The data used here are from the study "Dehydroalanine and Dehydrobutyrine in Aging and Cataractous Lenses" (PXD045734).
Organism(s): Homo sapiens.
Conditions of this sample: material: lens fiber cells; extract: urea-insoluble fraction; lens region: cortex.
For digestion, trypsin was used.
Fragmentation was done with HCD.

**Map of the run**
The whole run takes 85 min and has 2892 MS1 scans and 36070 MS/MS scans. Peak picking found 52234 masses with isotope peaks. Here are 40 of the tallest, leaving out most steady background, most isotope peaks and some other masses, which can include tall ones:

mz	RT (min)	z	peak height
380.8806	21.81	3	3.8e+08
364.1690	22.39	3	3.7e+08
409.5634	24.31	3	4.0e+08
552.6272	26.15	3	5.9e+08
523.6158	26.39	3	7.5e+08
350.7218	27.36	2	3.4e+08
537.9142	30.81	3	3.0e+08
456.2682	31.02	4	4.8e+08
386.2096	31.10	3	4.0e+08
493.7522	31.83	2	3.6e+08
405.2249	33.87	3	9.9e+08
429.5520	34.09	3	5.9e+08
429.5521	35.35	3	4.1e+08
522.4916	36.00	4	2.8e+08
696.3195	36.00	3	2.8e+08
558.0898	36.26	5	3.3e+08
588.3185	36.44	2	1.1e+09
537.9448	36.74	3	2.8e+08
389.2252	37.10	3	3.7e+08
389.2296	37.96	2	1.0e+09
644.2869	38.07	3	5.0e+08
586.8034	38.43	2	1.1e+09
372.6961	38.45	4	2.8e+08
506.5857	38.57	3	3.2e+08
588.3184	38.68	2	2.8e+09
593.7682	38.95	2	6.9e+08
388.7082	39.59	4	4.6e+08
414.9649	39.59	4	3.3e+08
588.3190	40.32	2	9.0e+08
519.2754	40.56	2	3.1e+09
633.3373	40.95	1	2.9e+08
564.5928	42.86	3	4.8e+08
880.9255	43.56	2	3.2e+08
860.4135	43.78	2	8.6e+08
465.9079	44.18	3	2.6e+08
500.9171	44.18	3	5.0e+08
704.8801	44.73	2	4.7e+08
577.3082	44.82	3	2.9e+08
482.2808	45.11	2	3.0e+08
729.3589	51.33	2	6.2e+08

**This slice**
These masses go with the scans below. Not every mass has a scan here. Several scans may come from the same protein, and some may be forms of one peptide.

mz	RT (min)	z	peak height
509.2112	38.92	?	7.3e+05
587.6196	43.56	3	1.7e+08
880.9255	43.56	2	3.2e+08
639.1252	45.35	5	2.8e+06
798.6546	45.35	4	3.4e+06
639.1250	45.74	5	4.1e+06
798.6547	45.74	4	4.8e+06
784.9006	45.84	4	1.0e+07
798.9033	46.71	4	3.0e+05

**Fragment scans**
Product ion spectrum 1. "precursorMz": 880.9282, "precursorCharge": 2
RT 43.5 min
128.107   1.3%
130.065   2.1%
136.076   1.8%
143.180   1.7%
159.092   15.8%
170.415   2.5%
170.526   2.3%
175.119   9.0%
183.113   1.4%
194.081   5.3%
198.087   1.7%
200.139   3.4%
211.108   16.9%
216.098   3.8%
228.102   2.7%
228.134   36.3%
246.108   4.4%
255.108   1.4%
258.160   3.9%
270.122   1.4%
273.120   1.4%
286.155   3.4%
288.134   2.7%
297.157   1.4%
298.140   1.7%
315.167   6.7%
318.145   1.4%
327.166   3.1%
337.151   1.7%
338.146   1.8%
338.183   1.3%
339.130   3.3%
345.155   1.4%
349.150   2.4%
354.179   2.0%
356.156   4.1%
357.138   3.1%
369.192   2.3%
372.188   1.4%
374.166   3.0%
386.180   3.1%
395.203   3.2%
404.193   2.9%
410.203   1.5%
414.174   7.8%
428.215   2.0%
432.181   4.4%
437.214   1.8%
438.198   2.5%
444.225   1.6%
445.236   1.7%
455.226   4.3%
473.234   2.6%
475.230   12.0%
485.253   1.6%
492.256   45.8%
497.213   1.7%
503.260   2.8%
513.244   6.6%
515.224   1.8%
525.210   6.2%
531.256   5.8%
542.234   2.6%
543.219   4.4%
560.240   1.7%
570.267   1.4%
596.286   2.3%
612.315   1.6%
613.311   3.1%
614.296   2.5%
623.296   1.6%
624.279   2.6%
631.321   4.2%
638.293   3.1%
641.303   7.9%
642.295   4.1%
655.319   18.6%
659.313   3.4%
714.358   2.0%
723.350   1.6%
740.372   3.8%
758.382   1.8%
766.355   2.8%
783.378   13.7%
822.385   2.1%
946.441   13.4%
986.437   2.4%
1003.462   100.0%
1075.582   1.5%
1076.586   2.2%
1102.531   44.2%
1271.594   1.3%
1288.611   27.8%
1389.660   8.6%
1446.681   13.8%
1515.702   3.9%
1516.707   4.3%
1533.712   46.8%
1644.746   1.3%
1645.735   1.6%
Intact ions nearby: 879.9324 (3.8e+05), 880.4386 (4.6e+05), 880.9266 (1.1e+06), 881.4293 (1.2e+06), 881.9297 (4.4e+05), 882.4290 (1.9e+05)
Proposed peptide: VQSGTWVGYQYPGYR [almost certain, 99%]
Protein: Beta-crystallin B2 (CRYBB2, P43320)
Ions assigned: 136.08 [Y immonium]; 159.09 [W immonium]; 175.12 [y1]; 198.09 [internal-QS-18]; 200.14 [a2]; 211.11 [b2-17]; 216.10 [internal-QS]; 228.13 [b2]; 246.11 [internal-SGT]; 255.11 [internal-QSG-18]; 258.16 [internal-WV-28]; 270.12 [internal-TW-18]; 273.12 [internal-QSG]; 286.16 [internal-WV]; 288.13 [internal-TW]; 297.16 [b3-18]; 298.14 [b3-17]; 315.17 [b3]; 318.15 [internal-YPG]; 338.18 [y2]; 345.16 [internal-GTW]; 349.15 [internal-GYQ]; 354.18 [b4-18]; 372.19 [b4]; 374.17 [internal-QSGT]; 395.20 [y3]; 444.23 [internal-GTWV]; 455.23 [b5-18]; 473.23 [b5]; 475.23 [y4-17]; 492.26 [y4]; 631.32 [a6]; 638.29 [y5-17]; 641.30 [b6-18]; 655.32 [y5]; 659.31 [b6]; 740.37 [b7-18]; 758.38 [b7]; 766.36 [y6-17]; 783.38 [y6]; 822.39 [y14-18^2]; 946.44 [y7]; 986.44 [y8-17]; 1003.46 [y8]; 1102.53 [y9]; 1271.59 [y10-17]; 1288.61 [y10]; 1389.66 [y11]; 1446.68 [y12]; 1515.70 [y13-18]; 1516.71 [y13-18 iso1]; 1533.71 [y13]; 1644.75 [y14-17]

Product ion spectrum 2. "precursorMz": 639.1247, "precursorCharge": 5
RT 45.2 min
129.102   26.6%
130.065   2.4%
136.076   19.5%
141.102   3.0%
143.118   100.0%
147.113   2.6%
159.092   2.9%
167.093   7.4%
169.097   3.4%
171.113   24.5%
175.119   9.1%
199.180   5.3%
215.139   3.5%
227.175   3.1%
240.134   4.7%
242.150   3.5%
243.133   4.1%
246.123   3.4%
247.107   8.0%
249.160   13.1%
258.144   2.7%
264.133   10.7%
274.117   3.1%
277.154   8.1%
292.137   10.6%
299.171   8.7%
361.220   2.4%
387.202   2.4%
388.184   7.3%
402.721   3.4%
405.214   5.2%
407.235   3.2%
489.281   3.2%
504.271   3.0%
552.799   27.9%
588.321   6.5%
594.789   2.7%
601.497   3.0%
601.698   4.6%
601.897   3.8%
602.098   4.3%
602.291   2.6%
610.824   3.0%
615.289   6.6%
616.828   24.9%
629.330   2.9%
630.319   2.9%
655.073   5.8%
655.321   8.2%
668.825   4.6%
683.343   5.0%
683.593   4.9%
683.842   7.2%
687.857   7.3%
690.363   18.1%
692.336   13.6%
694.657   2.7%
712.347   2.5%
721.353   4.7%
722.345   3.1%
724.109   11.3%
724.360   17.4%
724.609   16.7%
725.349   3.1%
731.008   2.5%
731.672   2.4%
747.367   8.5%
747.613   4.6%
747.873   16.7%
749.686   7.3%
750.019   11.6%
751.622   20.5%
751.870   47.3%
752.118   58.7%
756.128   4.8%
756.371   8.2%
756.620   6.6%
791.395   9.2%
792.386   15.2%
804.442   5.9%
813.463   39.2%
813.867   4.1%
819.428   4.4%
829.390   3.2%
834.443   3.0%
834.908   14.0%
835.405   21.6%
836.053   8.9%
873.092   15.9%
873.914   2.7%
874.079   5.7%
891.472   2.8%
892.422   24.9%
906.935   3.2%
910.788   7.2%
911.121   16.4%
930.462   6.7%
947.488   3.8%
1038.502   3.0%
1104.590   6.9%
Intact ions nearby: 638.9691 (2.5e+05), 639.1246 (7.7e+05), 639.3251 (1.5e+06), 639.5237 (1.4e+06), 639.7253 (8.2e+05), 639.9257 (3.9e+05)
Proposed peptide: GLQYLLEKGDYKDSSDFGAPH[Carbamidomethyl]PQVQSVR [highly likely, 90%]
Protein: Beta-crystallin B2 (CRYBB2, P43320)
Ions assigned: 136.08 [Y immonium]; 141.10 [internal-AP-28]; 143.12 [a2]; 169.10 [internal-AP]; 171.11 [b2]; 175.12 [y1]; 199.18 [internal-LL-28]; 215.14 [internal-LE-28]; 227.18 [internal-LL]; 240.13 [internal-EK-18]; 242.15 [internal-LQ]; 243.13 [internal-LE]; 249.16 [internal-YL-28]; 258.14 [internal-EK]; 277.15 [internal-YL]; 299.17 [b3]; 361.22 [y3]; 405.21 [internal-LQY]; 407.24 [y7^2]; 489.28 [y4]; 504.27 [y8^2]; 552.80 [y9^2]; 588.32 [y10^2]; 616.83 [y11^2]; 690.36 [y12^2]; 692.34 [y18^3]; 747.87 [y13^2]; 749.69 [y20^3]; 750.02 [y20^3 iso1]; 791.40 [y14^2]; 792.39 [y21^3]; 813.46 [y7]; 834.91 [y15^2]; 835.41 [y22^3]; 873.09 [y23^3]; 892.42 [y16^2]; 906.94 [b16^2]; 910.79 [y24^3]; 911.12 [y24^3 iso1]; 1104.59 [y9]

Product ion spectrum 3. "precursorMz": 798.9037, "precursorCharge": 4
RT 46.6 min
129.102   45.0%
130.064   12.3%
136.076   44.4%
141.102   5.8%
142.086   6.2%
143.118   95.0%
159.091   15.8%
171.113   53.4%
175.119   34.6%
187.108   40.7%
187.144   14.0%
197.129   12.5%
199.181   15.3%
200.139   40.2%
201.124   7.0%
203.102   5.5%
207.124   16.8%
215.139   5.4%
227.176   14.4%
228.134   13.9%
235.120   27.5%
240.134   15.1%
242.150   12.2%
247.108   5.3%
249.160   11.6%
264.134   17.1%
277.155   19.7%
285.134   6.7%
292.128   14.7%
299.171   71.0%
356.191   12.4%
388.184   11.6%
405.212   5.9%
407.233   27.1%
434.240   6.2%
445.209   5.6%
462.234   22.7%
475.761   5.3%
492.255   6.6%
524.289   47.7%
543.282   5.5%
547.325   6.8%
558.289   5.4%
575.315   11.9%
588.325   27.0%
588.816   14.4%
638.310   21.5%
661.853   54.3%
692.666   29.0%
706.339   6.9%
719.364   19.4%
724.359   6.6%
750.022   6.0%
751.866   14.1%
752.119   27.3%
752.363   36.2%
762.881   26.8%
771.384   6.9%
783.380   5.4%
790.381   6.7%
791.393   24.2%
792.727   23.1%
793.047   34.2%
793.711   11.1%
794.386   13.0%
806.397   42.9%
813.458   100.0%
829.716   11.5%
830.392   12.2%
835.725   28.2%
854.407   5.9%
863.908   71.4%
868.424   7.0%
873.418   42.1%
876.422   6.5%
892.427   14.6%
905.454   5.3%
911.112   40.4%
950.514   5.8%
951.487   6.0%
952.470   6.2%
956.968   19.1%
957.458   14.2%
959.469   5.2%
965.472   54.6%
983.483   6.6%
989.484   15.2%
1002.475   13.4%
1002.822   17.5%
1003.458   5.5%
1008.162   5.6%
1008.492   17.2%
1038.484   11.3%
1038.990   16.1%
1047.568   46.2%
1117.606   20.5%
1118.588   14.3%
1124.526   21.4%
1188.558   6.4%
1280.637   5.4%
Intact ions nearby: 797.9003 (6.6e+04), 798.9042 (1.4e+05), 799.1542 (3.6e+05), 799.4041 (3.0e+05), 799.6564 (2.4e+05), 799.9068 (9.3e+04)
Relative to scan 2, the neutral mass is about 1.00 Da heavier. Shared peaks include that scan's b2, b3, y1, y7 and y7^2. Moved by the same mass, divided by the ion's charge: that scan's y18^3 to 692.67, y20^3 to 750.02, y22^3 to 835.73, y23^3 to 873.42, y24^3 to 911.11.
Proposed peptide: GLQYLLEKGDYK[Carboxymethyl]DSSDFGAPHPQVQSVR [more likely than not, 75%]; something unlisted [less likely, 25%]
Protein: Beta-crystallin B2 (CRYBB2, P43320), if the peptide is right
Ions assigned: 136.08 [Y immonium]; 143.12 [a2]; 171.11 [b2]; 175.12 [y1]; 187.11 [internal-SV]; 199.18 [internal-LL-28]; 200.14 [internal-QV-28]; 207.12 [internal-PH-28]; 227.18 [internal-LL]; 228.13 [internal-QV]; 235.12 [internal-PH]; 242.15 [internal-LQ]; 249.16 [internal-YL-28]; 264.13 [internal-QY-28]; 277.16 [internal-YL]; 292.13 [internal-QY]; 299.17 [b3]; 356.19 [internal-QVQ]; 405.21 [internal-LQY]; 407.23 [y7^2]; 434.24 [a4]; 445.21 [b4-17]; 462.23 [b4]; 475.76 [y8^2]; 524.29 [y9^2]; 547.33 [a5]; 558.29 [b5-17]; 575.32 [b5]; 588.33 [y11^2]; 638.31 [y17^3]; 661.85 [y12^2]; 692.67 [y18^3]; 719.36 [y13^2]; 750.02 [y20^3]; 762.88 [y14^2]; 791.39 [b13^2]; 794.39 [precursor-18^4]; 806.40 [y15^2]; 813.46 [y7]; 835.73 [y22^3]; 863.91 [y16^2]; 873.42 [y23^3]; 911.11 [y24^3]; 950.51 [y8]; 956.97 [y17^2]; 965.47 [y25^3]; 1008.16 [y26^3]; 1008.49 [y26^3 iso1]; 1038.48 [y18^2]; 1038.99 [y18^2 iso1]; 1047.57 [y9]; 1124.53 [y20^2]; 1188.56 [y21^2]; 1280.64 [b11]

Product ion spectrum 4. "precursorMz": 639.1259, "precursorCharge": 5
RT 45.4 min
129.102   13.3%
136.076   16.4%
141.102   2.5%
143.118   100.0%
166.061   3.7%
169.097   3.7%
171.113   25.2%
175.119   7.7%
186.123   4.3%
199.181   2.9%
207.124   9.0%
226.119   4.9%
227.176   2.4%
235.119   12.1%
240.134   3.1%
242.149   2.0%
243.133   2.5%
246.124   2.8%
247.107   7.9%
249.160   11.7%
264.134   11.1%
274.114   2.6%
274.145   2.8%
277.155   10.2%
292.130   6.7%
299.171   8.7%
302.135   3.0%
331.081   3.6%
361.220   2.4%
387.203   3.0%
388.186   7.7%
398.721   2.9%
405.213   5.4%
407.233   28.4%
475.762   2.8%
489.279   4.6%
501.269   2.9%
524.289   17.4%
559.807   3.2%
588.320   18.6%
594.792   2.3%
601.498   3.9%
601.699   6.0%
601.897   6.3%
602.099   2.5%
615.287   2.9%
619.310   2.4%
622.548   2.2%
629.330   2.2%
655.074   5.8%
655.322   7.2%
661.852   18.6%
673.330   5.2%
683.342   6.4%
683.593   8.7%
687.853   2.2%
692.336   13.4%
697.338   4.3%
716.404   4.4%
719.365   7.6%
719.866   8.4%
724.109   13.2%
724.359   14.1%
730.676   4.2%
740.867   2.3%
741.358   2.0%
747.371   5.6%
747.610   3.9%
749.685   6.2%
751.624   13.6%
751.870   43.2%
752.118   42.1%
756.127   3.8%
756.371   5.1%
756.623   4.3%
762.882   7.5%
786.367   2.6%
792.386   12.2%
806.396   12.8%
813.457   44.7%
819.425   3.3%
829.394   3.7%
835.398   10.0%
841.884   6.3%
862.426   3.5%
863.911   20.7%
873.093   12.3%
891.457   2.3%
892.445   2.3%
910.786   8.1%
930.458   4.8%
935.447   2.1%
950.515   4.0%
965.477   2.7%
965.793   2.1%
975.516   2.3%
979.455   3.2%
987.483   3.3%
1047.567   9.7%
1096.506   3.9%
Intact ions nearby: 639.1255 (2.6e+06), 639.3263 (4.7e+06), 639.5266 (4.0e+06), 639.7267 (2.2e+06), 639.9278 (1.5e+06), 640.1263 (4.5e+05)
Proposed peptide: GLQYLLEK[Carbamidomethyl]GDYKDSSDFGAPHPQVQSVR [less likely, 25%]; GLQYLLEKGDYK[Carbamidomethyl]DSSDFGAPHPQVQSVR [less likely, 25%]; GLQYLLE[Carbamidomethyl]KGDYKDSSDFGAPHPQVQSVR [less likely, 10%]; GLQYLLEKGD[Carbamidomethyl]YKDSSDFGAPHPQVQSVR [less likely, 10%]; something unlisted [less likely, 30%]
Protein: Beta-crystallin B2 (CRYBB2, P43320), if the peptide is right
Ions assigned (top candidate): 136.08 [Y immonium]; 141.10 [internal-AP-28]; 143.12 [a2]; 169.10 [internal-AP]; 171.11 [b2]; 175.12 [y1]; 199.18 [internal-LL-28]; 207.12 [internal-PH-28]; 226.12 [internal-PQ]; 227.18 [internal-LL]; 235.12 [internal-PH]; 242.15 [internal-LQ]; 243.13 [internal-LE]; 249.16 [internal-YL-28]; 264.13 [internal-QY-28]; 277.16 [internal-YL]; 292.13 [internal-QY]; 299.17 [b3]; 361.22 [y3]; 398.72 [y7-17^2]; 405.21 [internal-LQY]; 407.23 [y7^2]; 475.76 [y8^2]; 489.28 [y4]; 524.29 [y9^2]; 559.81 [y10^2]; 588.32 [y11^2]; 661.85 [y12^2]; 673.33 [y18^3]; 716.40 [y6]; 719.37 [y13^2]; 719.87 [y13^2 iso1]; 730.68 [y20^3]; 762.88 [y14^2]; 792.39 [y21^3]; 806.40 [y15^2]; 813.46 [y7]; 835.40 [y22^3]; 863.91 [y16^2]; 873.09 [y23^3]; 910.79 [y24^3]; 935.45 [b16^2]; 950.52 [y8]; 1047.57 [y9]

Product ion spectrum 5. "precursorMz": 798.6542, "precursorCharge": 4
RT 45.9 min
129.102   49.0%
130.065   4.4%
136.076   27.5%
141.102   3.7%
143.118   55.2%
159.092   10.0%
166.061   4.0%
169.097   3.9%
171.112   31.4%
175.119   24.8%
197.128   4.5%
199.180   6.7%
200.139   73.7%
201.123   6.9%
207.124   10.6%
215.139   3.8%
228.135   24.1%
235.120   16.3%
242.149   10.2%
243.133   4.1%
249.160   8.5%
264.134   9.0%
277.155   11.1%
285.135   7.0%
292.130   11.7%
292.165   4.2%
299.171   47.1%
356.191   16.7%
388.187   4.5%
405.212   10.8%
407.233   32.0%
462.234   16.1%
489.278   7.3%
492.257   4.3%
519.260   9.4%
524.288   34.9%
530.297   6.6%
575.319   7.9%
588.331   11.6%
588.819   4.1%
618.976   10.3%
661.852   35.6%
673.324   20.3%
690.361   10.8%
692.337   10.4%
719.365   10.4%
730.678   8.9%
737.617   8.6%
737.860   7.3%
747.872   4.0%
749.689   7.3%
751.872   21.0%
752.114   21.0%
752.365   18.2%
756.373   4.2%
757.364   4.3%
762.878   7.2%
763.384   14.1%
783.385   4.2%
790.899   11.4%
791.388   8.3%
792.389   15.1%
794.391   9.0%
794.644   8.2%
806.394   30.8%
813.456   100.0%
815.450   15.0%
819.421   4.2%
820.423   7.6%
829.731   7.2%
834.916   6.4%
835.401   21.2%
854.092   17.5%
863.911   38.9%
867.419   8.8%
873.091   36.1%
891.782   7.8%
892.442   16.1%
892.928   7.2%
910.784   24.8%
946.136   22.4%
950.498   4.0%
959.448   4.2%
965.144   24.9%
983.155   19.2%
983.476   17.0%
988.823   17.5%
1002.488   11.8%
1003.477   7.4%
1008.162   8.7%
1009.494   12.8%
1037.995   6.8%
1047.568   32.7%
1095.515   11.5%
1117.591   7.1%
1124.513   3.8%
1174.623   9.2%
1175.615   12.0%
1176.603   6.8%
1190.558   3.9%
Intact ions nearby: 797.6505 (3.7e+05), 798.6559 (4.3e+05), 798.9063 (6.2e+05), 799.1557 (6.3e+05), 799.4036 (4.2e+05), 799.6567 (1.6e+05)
Proposed peptide: GLQYLLEK[Carbamidomethyl]GDYKDSSDFGAPHPQVQSVR [less likely, 35%]; GLQYLLEKGDYK[Carbamidomethyl]DSSDFGAPHPQVQSVR [less likely, 25%]; GLQYLLE[Carbamidomethyl]KGDYKDSSDFGAPHPQVQSVR [less likely, 10%]; something unlisted [less likely, 30%]
Protein: Beta-crystallin B2 (CRYBB2, P43320), if the peptide is right
Ions assigned (top candidate): 136.08 [Y immonium]; 141.10 [internal-AP-28]; 143.12 [a2]; 169.10 [internal-AP]; 171.11 [b2]; 175.12 [y1]; 200.14 [internal-QV-28]; 207.12 [internal-PH-28]; 215.14 [internal-LE-28]; 228.14 [internal-QV]; 235.12 [internal-PH]; 242.15 [internal-LQ]; 243.13 [internal-LE]; 249.16 [internal-YL-28]; 264.13 [internal-QY-28]; 277.16 [internal-YL]; 292.13 [internal-QY]; 292.17 [internal-YK]; 299.17 [b3]; 356.19 [internal-QVQ]; 405.21 [internal-LQY]; 407.23 [y7^2]; 462.23 [b4]; 489.28 [y4]; 524.29 [y9^2]; 530.30 [b9^2]; 575.32 [b5]; 618.98 [y17^3]; 661.85 [y12^2]; 673.32 [y18^3]; 719.37 [y13^2]; 730.68 [y20^3]; 762.88 [y14^2]; 790.90 [b13^2]; 792.39 [y21^3]; 794.39 [precursor-17^4]; 794.64 [precursor-17^4 iso1]; 806.39 [y15^2]; 813.46 [y7]; 835.40 [y22^3]; 863.91 [y16^2]; 873.09 [y23^3]; 910.78 [y24^3]; 965.14 [y25^3]; 1009.49 [y18^2]; 1047.57 [y9]; 1095.52 [y20^2]

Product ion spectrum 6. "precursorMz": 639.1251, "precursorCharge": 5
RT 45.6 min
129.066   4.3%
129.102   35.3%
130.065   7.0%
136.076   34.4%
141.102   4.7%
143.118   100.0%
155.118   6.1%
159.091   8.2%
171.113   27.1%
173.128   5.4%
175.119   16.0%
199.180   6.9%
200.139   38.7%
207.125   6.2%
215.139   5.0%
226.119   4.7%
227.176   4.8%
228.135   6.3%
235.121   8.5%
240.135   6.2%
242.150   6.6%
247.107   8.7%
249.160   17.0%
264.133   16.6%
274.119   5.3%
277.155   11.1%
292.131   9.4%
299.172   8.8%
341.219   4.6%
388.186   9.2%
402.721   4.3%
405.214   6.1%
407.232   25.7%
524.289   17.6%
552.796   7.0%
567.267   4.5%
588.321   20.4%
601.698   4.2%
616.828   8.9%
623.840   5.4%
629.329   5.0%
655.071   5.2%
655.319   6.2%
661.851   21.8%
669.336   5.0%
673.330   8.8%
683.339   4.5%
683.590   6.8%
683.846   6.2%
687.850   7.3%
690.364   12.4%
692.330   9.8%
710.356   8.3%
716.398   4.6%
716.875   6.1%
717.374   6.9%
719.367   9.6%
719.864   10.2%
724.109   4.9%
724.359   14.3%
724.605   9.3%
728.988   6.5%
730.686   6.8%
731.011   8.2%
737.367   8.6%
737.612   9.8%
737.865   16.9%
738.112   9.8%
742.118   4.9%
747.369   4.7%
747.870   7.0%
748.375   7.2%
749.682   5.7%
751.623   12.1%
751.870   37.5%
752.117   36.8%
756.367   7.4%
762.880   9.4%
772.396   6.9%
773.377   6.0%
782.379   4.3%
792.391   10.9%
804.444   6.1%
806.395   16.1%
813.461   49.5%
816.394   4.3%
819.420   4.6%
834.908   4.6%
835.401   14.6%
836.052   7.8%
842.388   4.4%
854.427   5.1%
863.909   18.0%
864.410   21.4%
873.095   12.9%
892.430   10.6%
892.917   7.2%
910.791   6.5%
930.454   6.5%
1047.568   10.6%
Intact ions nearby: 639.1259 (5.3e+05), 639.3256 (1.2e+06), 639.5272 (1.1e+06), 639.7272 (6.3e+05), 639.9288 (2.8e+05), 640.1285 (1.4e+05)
Proposed peptide: GLQYLLEK[Carbamidomethyl]GDYKDSSDFGAPHPQVQSVR [less likely, 30%]; GLQYLLEKGDYK[Carbamidomethyl]DSSDFGAPHPQVQSVR [less likely, 20%]; GLQYLLE[Carbamidomethyl]KGDYKDSSDFGAPHPQVQSVR [less likely, 10%]; GLQYLLEKGD[Carbamidomethyl]YKDSSDFGAPHPQVQSVR [less likely, 10%]; something unlisted [less likely, 30%]
Protein: Beta-crystallin B2 (CRYBB2, P43320), if the peptide is right
Ions assigned (top candidate): 129.07 [internal-GA]; 136.08 [Y immonium]; 143.12 [a2]; 171.11 [b2]; 175.12 [y1]; 199.18 [internal-LL-28]; 200.14 [internal-QV-28]; 207.13 [internal-PH-28]; 226.12 [internal-PQ]; 227.18 [internal-LL]; 228.14 [internal-QV]; 235.12 [internal-PH]; 242.15 [internal-LQ]; 249.16 [internal-YL-28]; 264.13 [internal-QY-28]; 277.16 [internal-YL]; 292.13 [internal-QY]; 299.17 [b3]; 405.21 [internal-LQY]; 407.23 [y7^2]; 524.29 [y9^2]; 588.32 [y11^2]; 661.85 [y12^2]; 669.34 [b11^2]; 673.33 [y18^3]; 710.36 [y13-18^2]; 716.40 [y6]; 719.37 [y13^2]; 719.86 [y13^2 iso1]; 730.69 [y20^3]; 762.88 [y14^2]; 782.38 [b13-17^2]; 792.39 [y21^3]; 806.40 [y15^2]; 813.46 [y7]; 835.40 [y22^3]; 863.91 [y16^2]; 864.41 [y16^2 iso1]; 873.10 [y23^3]; 910.79 [y24^3]; 1047.57 [y9]

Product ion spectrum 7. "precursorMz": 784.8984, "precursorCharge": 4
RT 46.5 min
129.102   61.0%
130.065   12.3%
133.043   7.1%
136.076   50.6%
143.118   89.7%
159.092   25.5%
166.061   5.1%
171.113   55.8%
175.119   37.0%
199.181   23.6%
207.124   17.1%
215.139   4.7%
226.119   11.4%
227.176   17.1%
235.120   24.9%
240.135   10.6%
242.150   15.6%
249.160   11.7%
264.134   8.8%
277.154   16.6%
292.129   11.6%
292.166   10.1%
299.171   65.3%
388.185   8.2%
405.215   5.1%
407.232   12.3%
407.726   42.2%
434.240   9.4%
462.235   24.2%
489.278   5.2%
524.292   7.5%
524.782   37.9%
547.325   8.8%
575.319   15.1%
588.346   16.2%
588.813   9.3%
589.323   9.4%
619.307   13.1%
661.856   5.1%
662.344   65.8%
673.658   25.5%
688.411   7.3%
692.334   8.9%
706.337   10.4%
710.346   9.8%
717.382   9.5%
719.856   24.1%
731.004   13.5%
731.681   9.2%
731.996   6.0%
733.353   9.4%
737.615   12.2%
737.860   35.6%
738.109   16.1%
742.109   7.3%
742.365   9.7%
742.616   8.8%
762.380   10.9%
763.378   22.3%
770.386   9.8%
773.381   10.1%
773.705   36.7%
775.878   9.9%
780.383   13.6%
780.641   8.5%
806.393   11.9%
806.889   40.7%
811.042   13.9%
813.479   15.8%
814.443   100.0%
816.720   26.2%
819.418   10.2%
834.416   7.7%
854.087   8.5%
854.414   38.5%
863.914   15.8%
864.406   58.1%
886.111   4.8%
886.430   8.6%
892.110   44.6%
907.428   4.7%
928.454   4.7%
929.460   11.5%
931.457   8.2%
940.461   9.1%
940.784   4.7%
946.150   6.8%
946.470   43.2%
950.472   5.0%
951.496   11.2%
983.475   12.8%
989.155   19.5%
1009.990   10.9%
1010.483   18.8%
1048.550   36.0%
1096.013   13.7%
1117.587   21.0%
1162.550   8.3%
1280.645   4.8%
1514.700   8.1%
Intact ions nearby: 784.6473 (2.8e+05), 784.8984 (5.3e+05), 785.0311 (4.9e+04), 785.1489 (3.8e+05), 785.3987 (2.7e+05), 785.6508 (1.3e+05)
Proposed peptide: GLQYLLEKGDYKDSSDFGAPHPQ[Deamidated]VQSVR picked at isotope +1 [highly likely, 90%]
Protein: Beta-crystallin B2 (CRYBB2, P43320)
Ions assigned: 136.08 [Y immonium]; 143.12 [a2]; 171.11 [b2]; 175.12 [y1]; 199.18 [internal-LL-28]; 207.12 [internal-PH-28]; 226.12 [internal-GAP]; 227.18 [internal-LL]; 235.12 [internal-PH]; 242.15 [internal-LQ]; 249.16 [internal-YL-28]; 264.13 [internal-QY-28]; 277.15 [internal-YL]; 292.13 [internal-QY]; 292.17 [internal-YK]; 299.17 [b3]; 405.22 [internal-LQY]; 407.73 [y7^2]; 434.24 [a4]; 462.24 [b4]; 489.28 [y4]; 524.78 [y9^2]; 547.33 [a5]; 575.32 [b5]; 588.35 [y5]; 588.81 [y11^2]; 619.31 [y17^3]; 662.34 [y12^2]; 673.66 [y18^3]; 688.41 [b6]; 717.38 [y6]; 719.86 [y13^2]; 731.00 [y20^3]; 762.38 [b13^2]; 763.38 [y14^2]; 770.39 [y27^4]; 773.71 [y21^3]; 780.38 [precursor-17^4]; 780.64 [precursor-17^4 iso1]; 806.89 [y15^2]; 814.44 [y7]; 816.72 [y22^3]; 854.41 [y23^3]; 864.41 [y16^2]; 892.11 [y24^3]; 928.45 [y17^2]; 946.47 [y25^3]; 951.50 [y8]; 989.16 [y26^3]; 1009.99 [y18^2]; 1048.55 [y9]; 1096.01 [y20^2]; 1117.59 [b10]; 1280.65 [b11]

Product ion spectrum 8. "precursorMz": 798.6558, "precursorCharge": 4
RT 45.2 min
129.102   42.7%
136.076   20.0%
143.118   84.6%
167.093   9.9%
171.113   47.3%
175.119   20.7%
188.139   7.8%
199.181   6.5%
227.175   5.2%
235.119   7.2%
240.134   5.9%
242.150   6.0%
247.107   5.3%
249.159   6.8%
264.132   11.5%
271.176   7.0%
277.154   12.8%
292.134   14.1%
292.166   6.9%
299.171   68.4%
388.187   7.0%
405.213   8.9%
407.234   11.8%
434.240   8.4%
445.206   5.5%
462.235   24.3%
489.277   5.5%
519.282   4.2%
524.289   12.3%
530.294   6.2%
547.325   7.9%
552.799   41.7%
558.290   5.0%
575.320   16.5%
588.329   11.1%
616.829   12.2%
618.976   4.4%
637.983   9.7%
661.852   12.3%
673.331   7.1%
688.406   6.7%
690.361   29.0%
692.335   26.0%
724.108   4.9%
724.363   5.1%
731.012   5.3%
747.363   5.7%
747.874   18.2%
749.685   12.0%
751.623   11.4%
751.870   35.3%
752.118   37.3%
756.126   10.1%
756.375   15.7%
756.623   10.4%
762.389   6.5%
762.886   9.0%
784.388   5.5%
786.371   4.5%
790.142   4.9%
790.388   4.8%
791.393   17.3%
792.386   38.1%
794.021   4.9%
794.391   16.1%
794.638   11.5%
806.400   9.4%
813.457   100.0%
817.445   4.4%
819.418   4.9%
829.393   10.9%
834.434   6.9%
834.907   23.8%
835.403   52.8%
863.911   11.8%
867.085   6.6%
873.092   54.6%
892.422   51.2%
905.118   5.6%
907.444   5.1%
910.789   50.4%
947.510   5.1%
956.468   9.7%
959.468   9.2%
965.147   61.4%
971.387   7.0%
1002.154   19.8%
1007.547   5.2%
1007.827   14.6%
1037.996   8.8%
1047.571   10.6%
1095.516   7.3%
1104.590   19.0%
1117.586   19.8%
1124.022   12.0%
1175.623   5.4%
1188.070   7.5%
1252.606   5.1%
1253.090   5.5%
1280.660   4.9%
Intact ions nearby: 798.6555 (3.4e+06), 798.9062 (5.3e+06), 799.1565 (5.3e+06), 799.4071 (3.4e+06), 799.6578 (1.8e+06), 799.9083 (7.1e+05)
Same neutral mass as scan 2, in a different charge state and at about the same time. Shared peaks include scan 2's y15^2, y16^2, y18^3, y20^3, y21^3, y22^3, y23^3 and y24^3.
Proposed peptide: GLQYLLEKGDYKDSSDFGAPH[Carbamidomethyl]PQVQSVR [highly likely, 90%]
Protein: Beta-crystallin B2 (CRYBB2, P43320)
Ions assigned: 136.08 [Y immonium]; 143.12 [a2]; 171.11 [b2]; 175.12 [y1]; 199.18 [internal-LL-28]; 227.18 [internal-LL]; 242.15 [internal-LQ]; 249.16 [internal-YL-28]; 271.18 [a3]; 277.15 [internal-YL]; 292.17 [internal-YK]; 299.17 [b3]; 405.21 [internal-LQY]; 407.23 [y7^2]; 434.24 [a4]; 445.21 [b4-17]; 462.24 [b4]; 489.28 [y4]; 519.28 [internal-YLLE]; 547.33 [a5]; 552.80 [y9^2]; 558.29 [b5-17]; 575.32 [b5]; 616.83 [y11^2]; 637.98 [y17^3]; 688.41 [b6]; 690.36 [y12^2]; 692.34 [y18^3]; 724.11 [y25^4]; 724.36 [y25^4 iso1]; 747.87 [y13^2]; 749.69 [y20^3]; 756.13 [y26^4]; 756.38 [y26^4 iso1]; 756.62 [y26^4 iso2]; 762.39 [b13^2]; 762.89 [b13^2 iso1]; 784.39 [y27^4]; 791.39 [y14^2]; 792.39 [y21^3]; 794.39 [precursor-17^4]; 794.64 [precursor-17^4 iso1]; 813.46 [y7]; 817.45 [b7]; 834.91 [y15^2]; 835.40 [y22^3]; 873.09 [y23^3]; 892.42 [y16^2]; 910.79 [y24^3]; 956.47 [y17^2]; 965.15 [y25^3]; 1007.55 [y8]; 1007.83 [y26^3]; 1038.00 [y18^2]; 1095.52 [y19^2]; 1104.59 [y9]; 1117.59 [b10]; 1124.02 [y20^2]; 1175.62 [y10]; 1188.07 [y21^2]; 1280.66 [b11]

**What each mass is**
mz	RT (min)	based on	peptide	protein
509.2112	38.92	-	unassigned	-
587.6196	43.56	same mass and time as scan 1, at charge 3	VQSGTWVGYQYPGYR	CRYBB2
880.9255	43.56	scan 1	VQSGTWVGYQYPGYR	CRYBB2
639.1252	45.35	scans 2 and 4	GLQYLLEKGDYKDSSDFGAPH[Carbamidomethyl]PQVQSVR	CRYBB2
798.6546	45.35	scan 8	GLQYLLEKGDYKDSSDFGAPH[Carbamidomethyl]PQVQSVR	CRYBB2
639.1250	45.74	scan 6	GLQYLLEK[Carbamidomethyl]GDYKDSSDFGAPHPQVQSVR (only a guess)	CRYBB2, if the peptide is right
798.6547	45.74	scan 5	GLQYLLEK[Carbamidomethyl]GDYKDSSDFGAPHPQVQSVR (only a guess)	CRYBB2, if the peptide is right
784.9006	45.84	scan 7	GLQYLLEKGDYKDSSDFGAPHPQ[Deamidated]VQSVR picked at isotope +1	CRYBB2
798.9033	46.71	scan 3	GLQYLLEKGDYK[Carboxymethyl]DSSDFGAPHPQVQSVR (uncertain)	CRYBB2, if the peptide is right

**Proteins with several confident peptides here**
- Scans 1, 2, 7 and 8: 2 peptides of Beta-crystallin B2 (CRYBB2, P43320). These scans cover residues 146-188 of its 205 residues. Scans 3, 4, 5 and 6 may belong here too.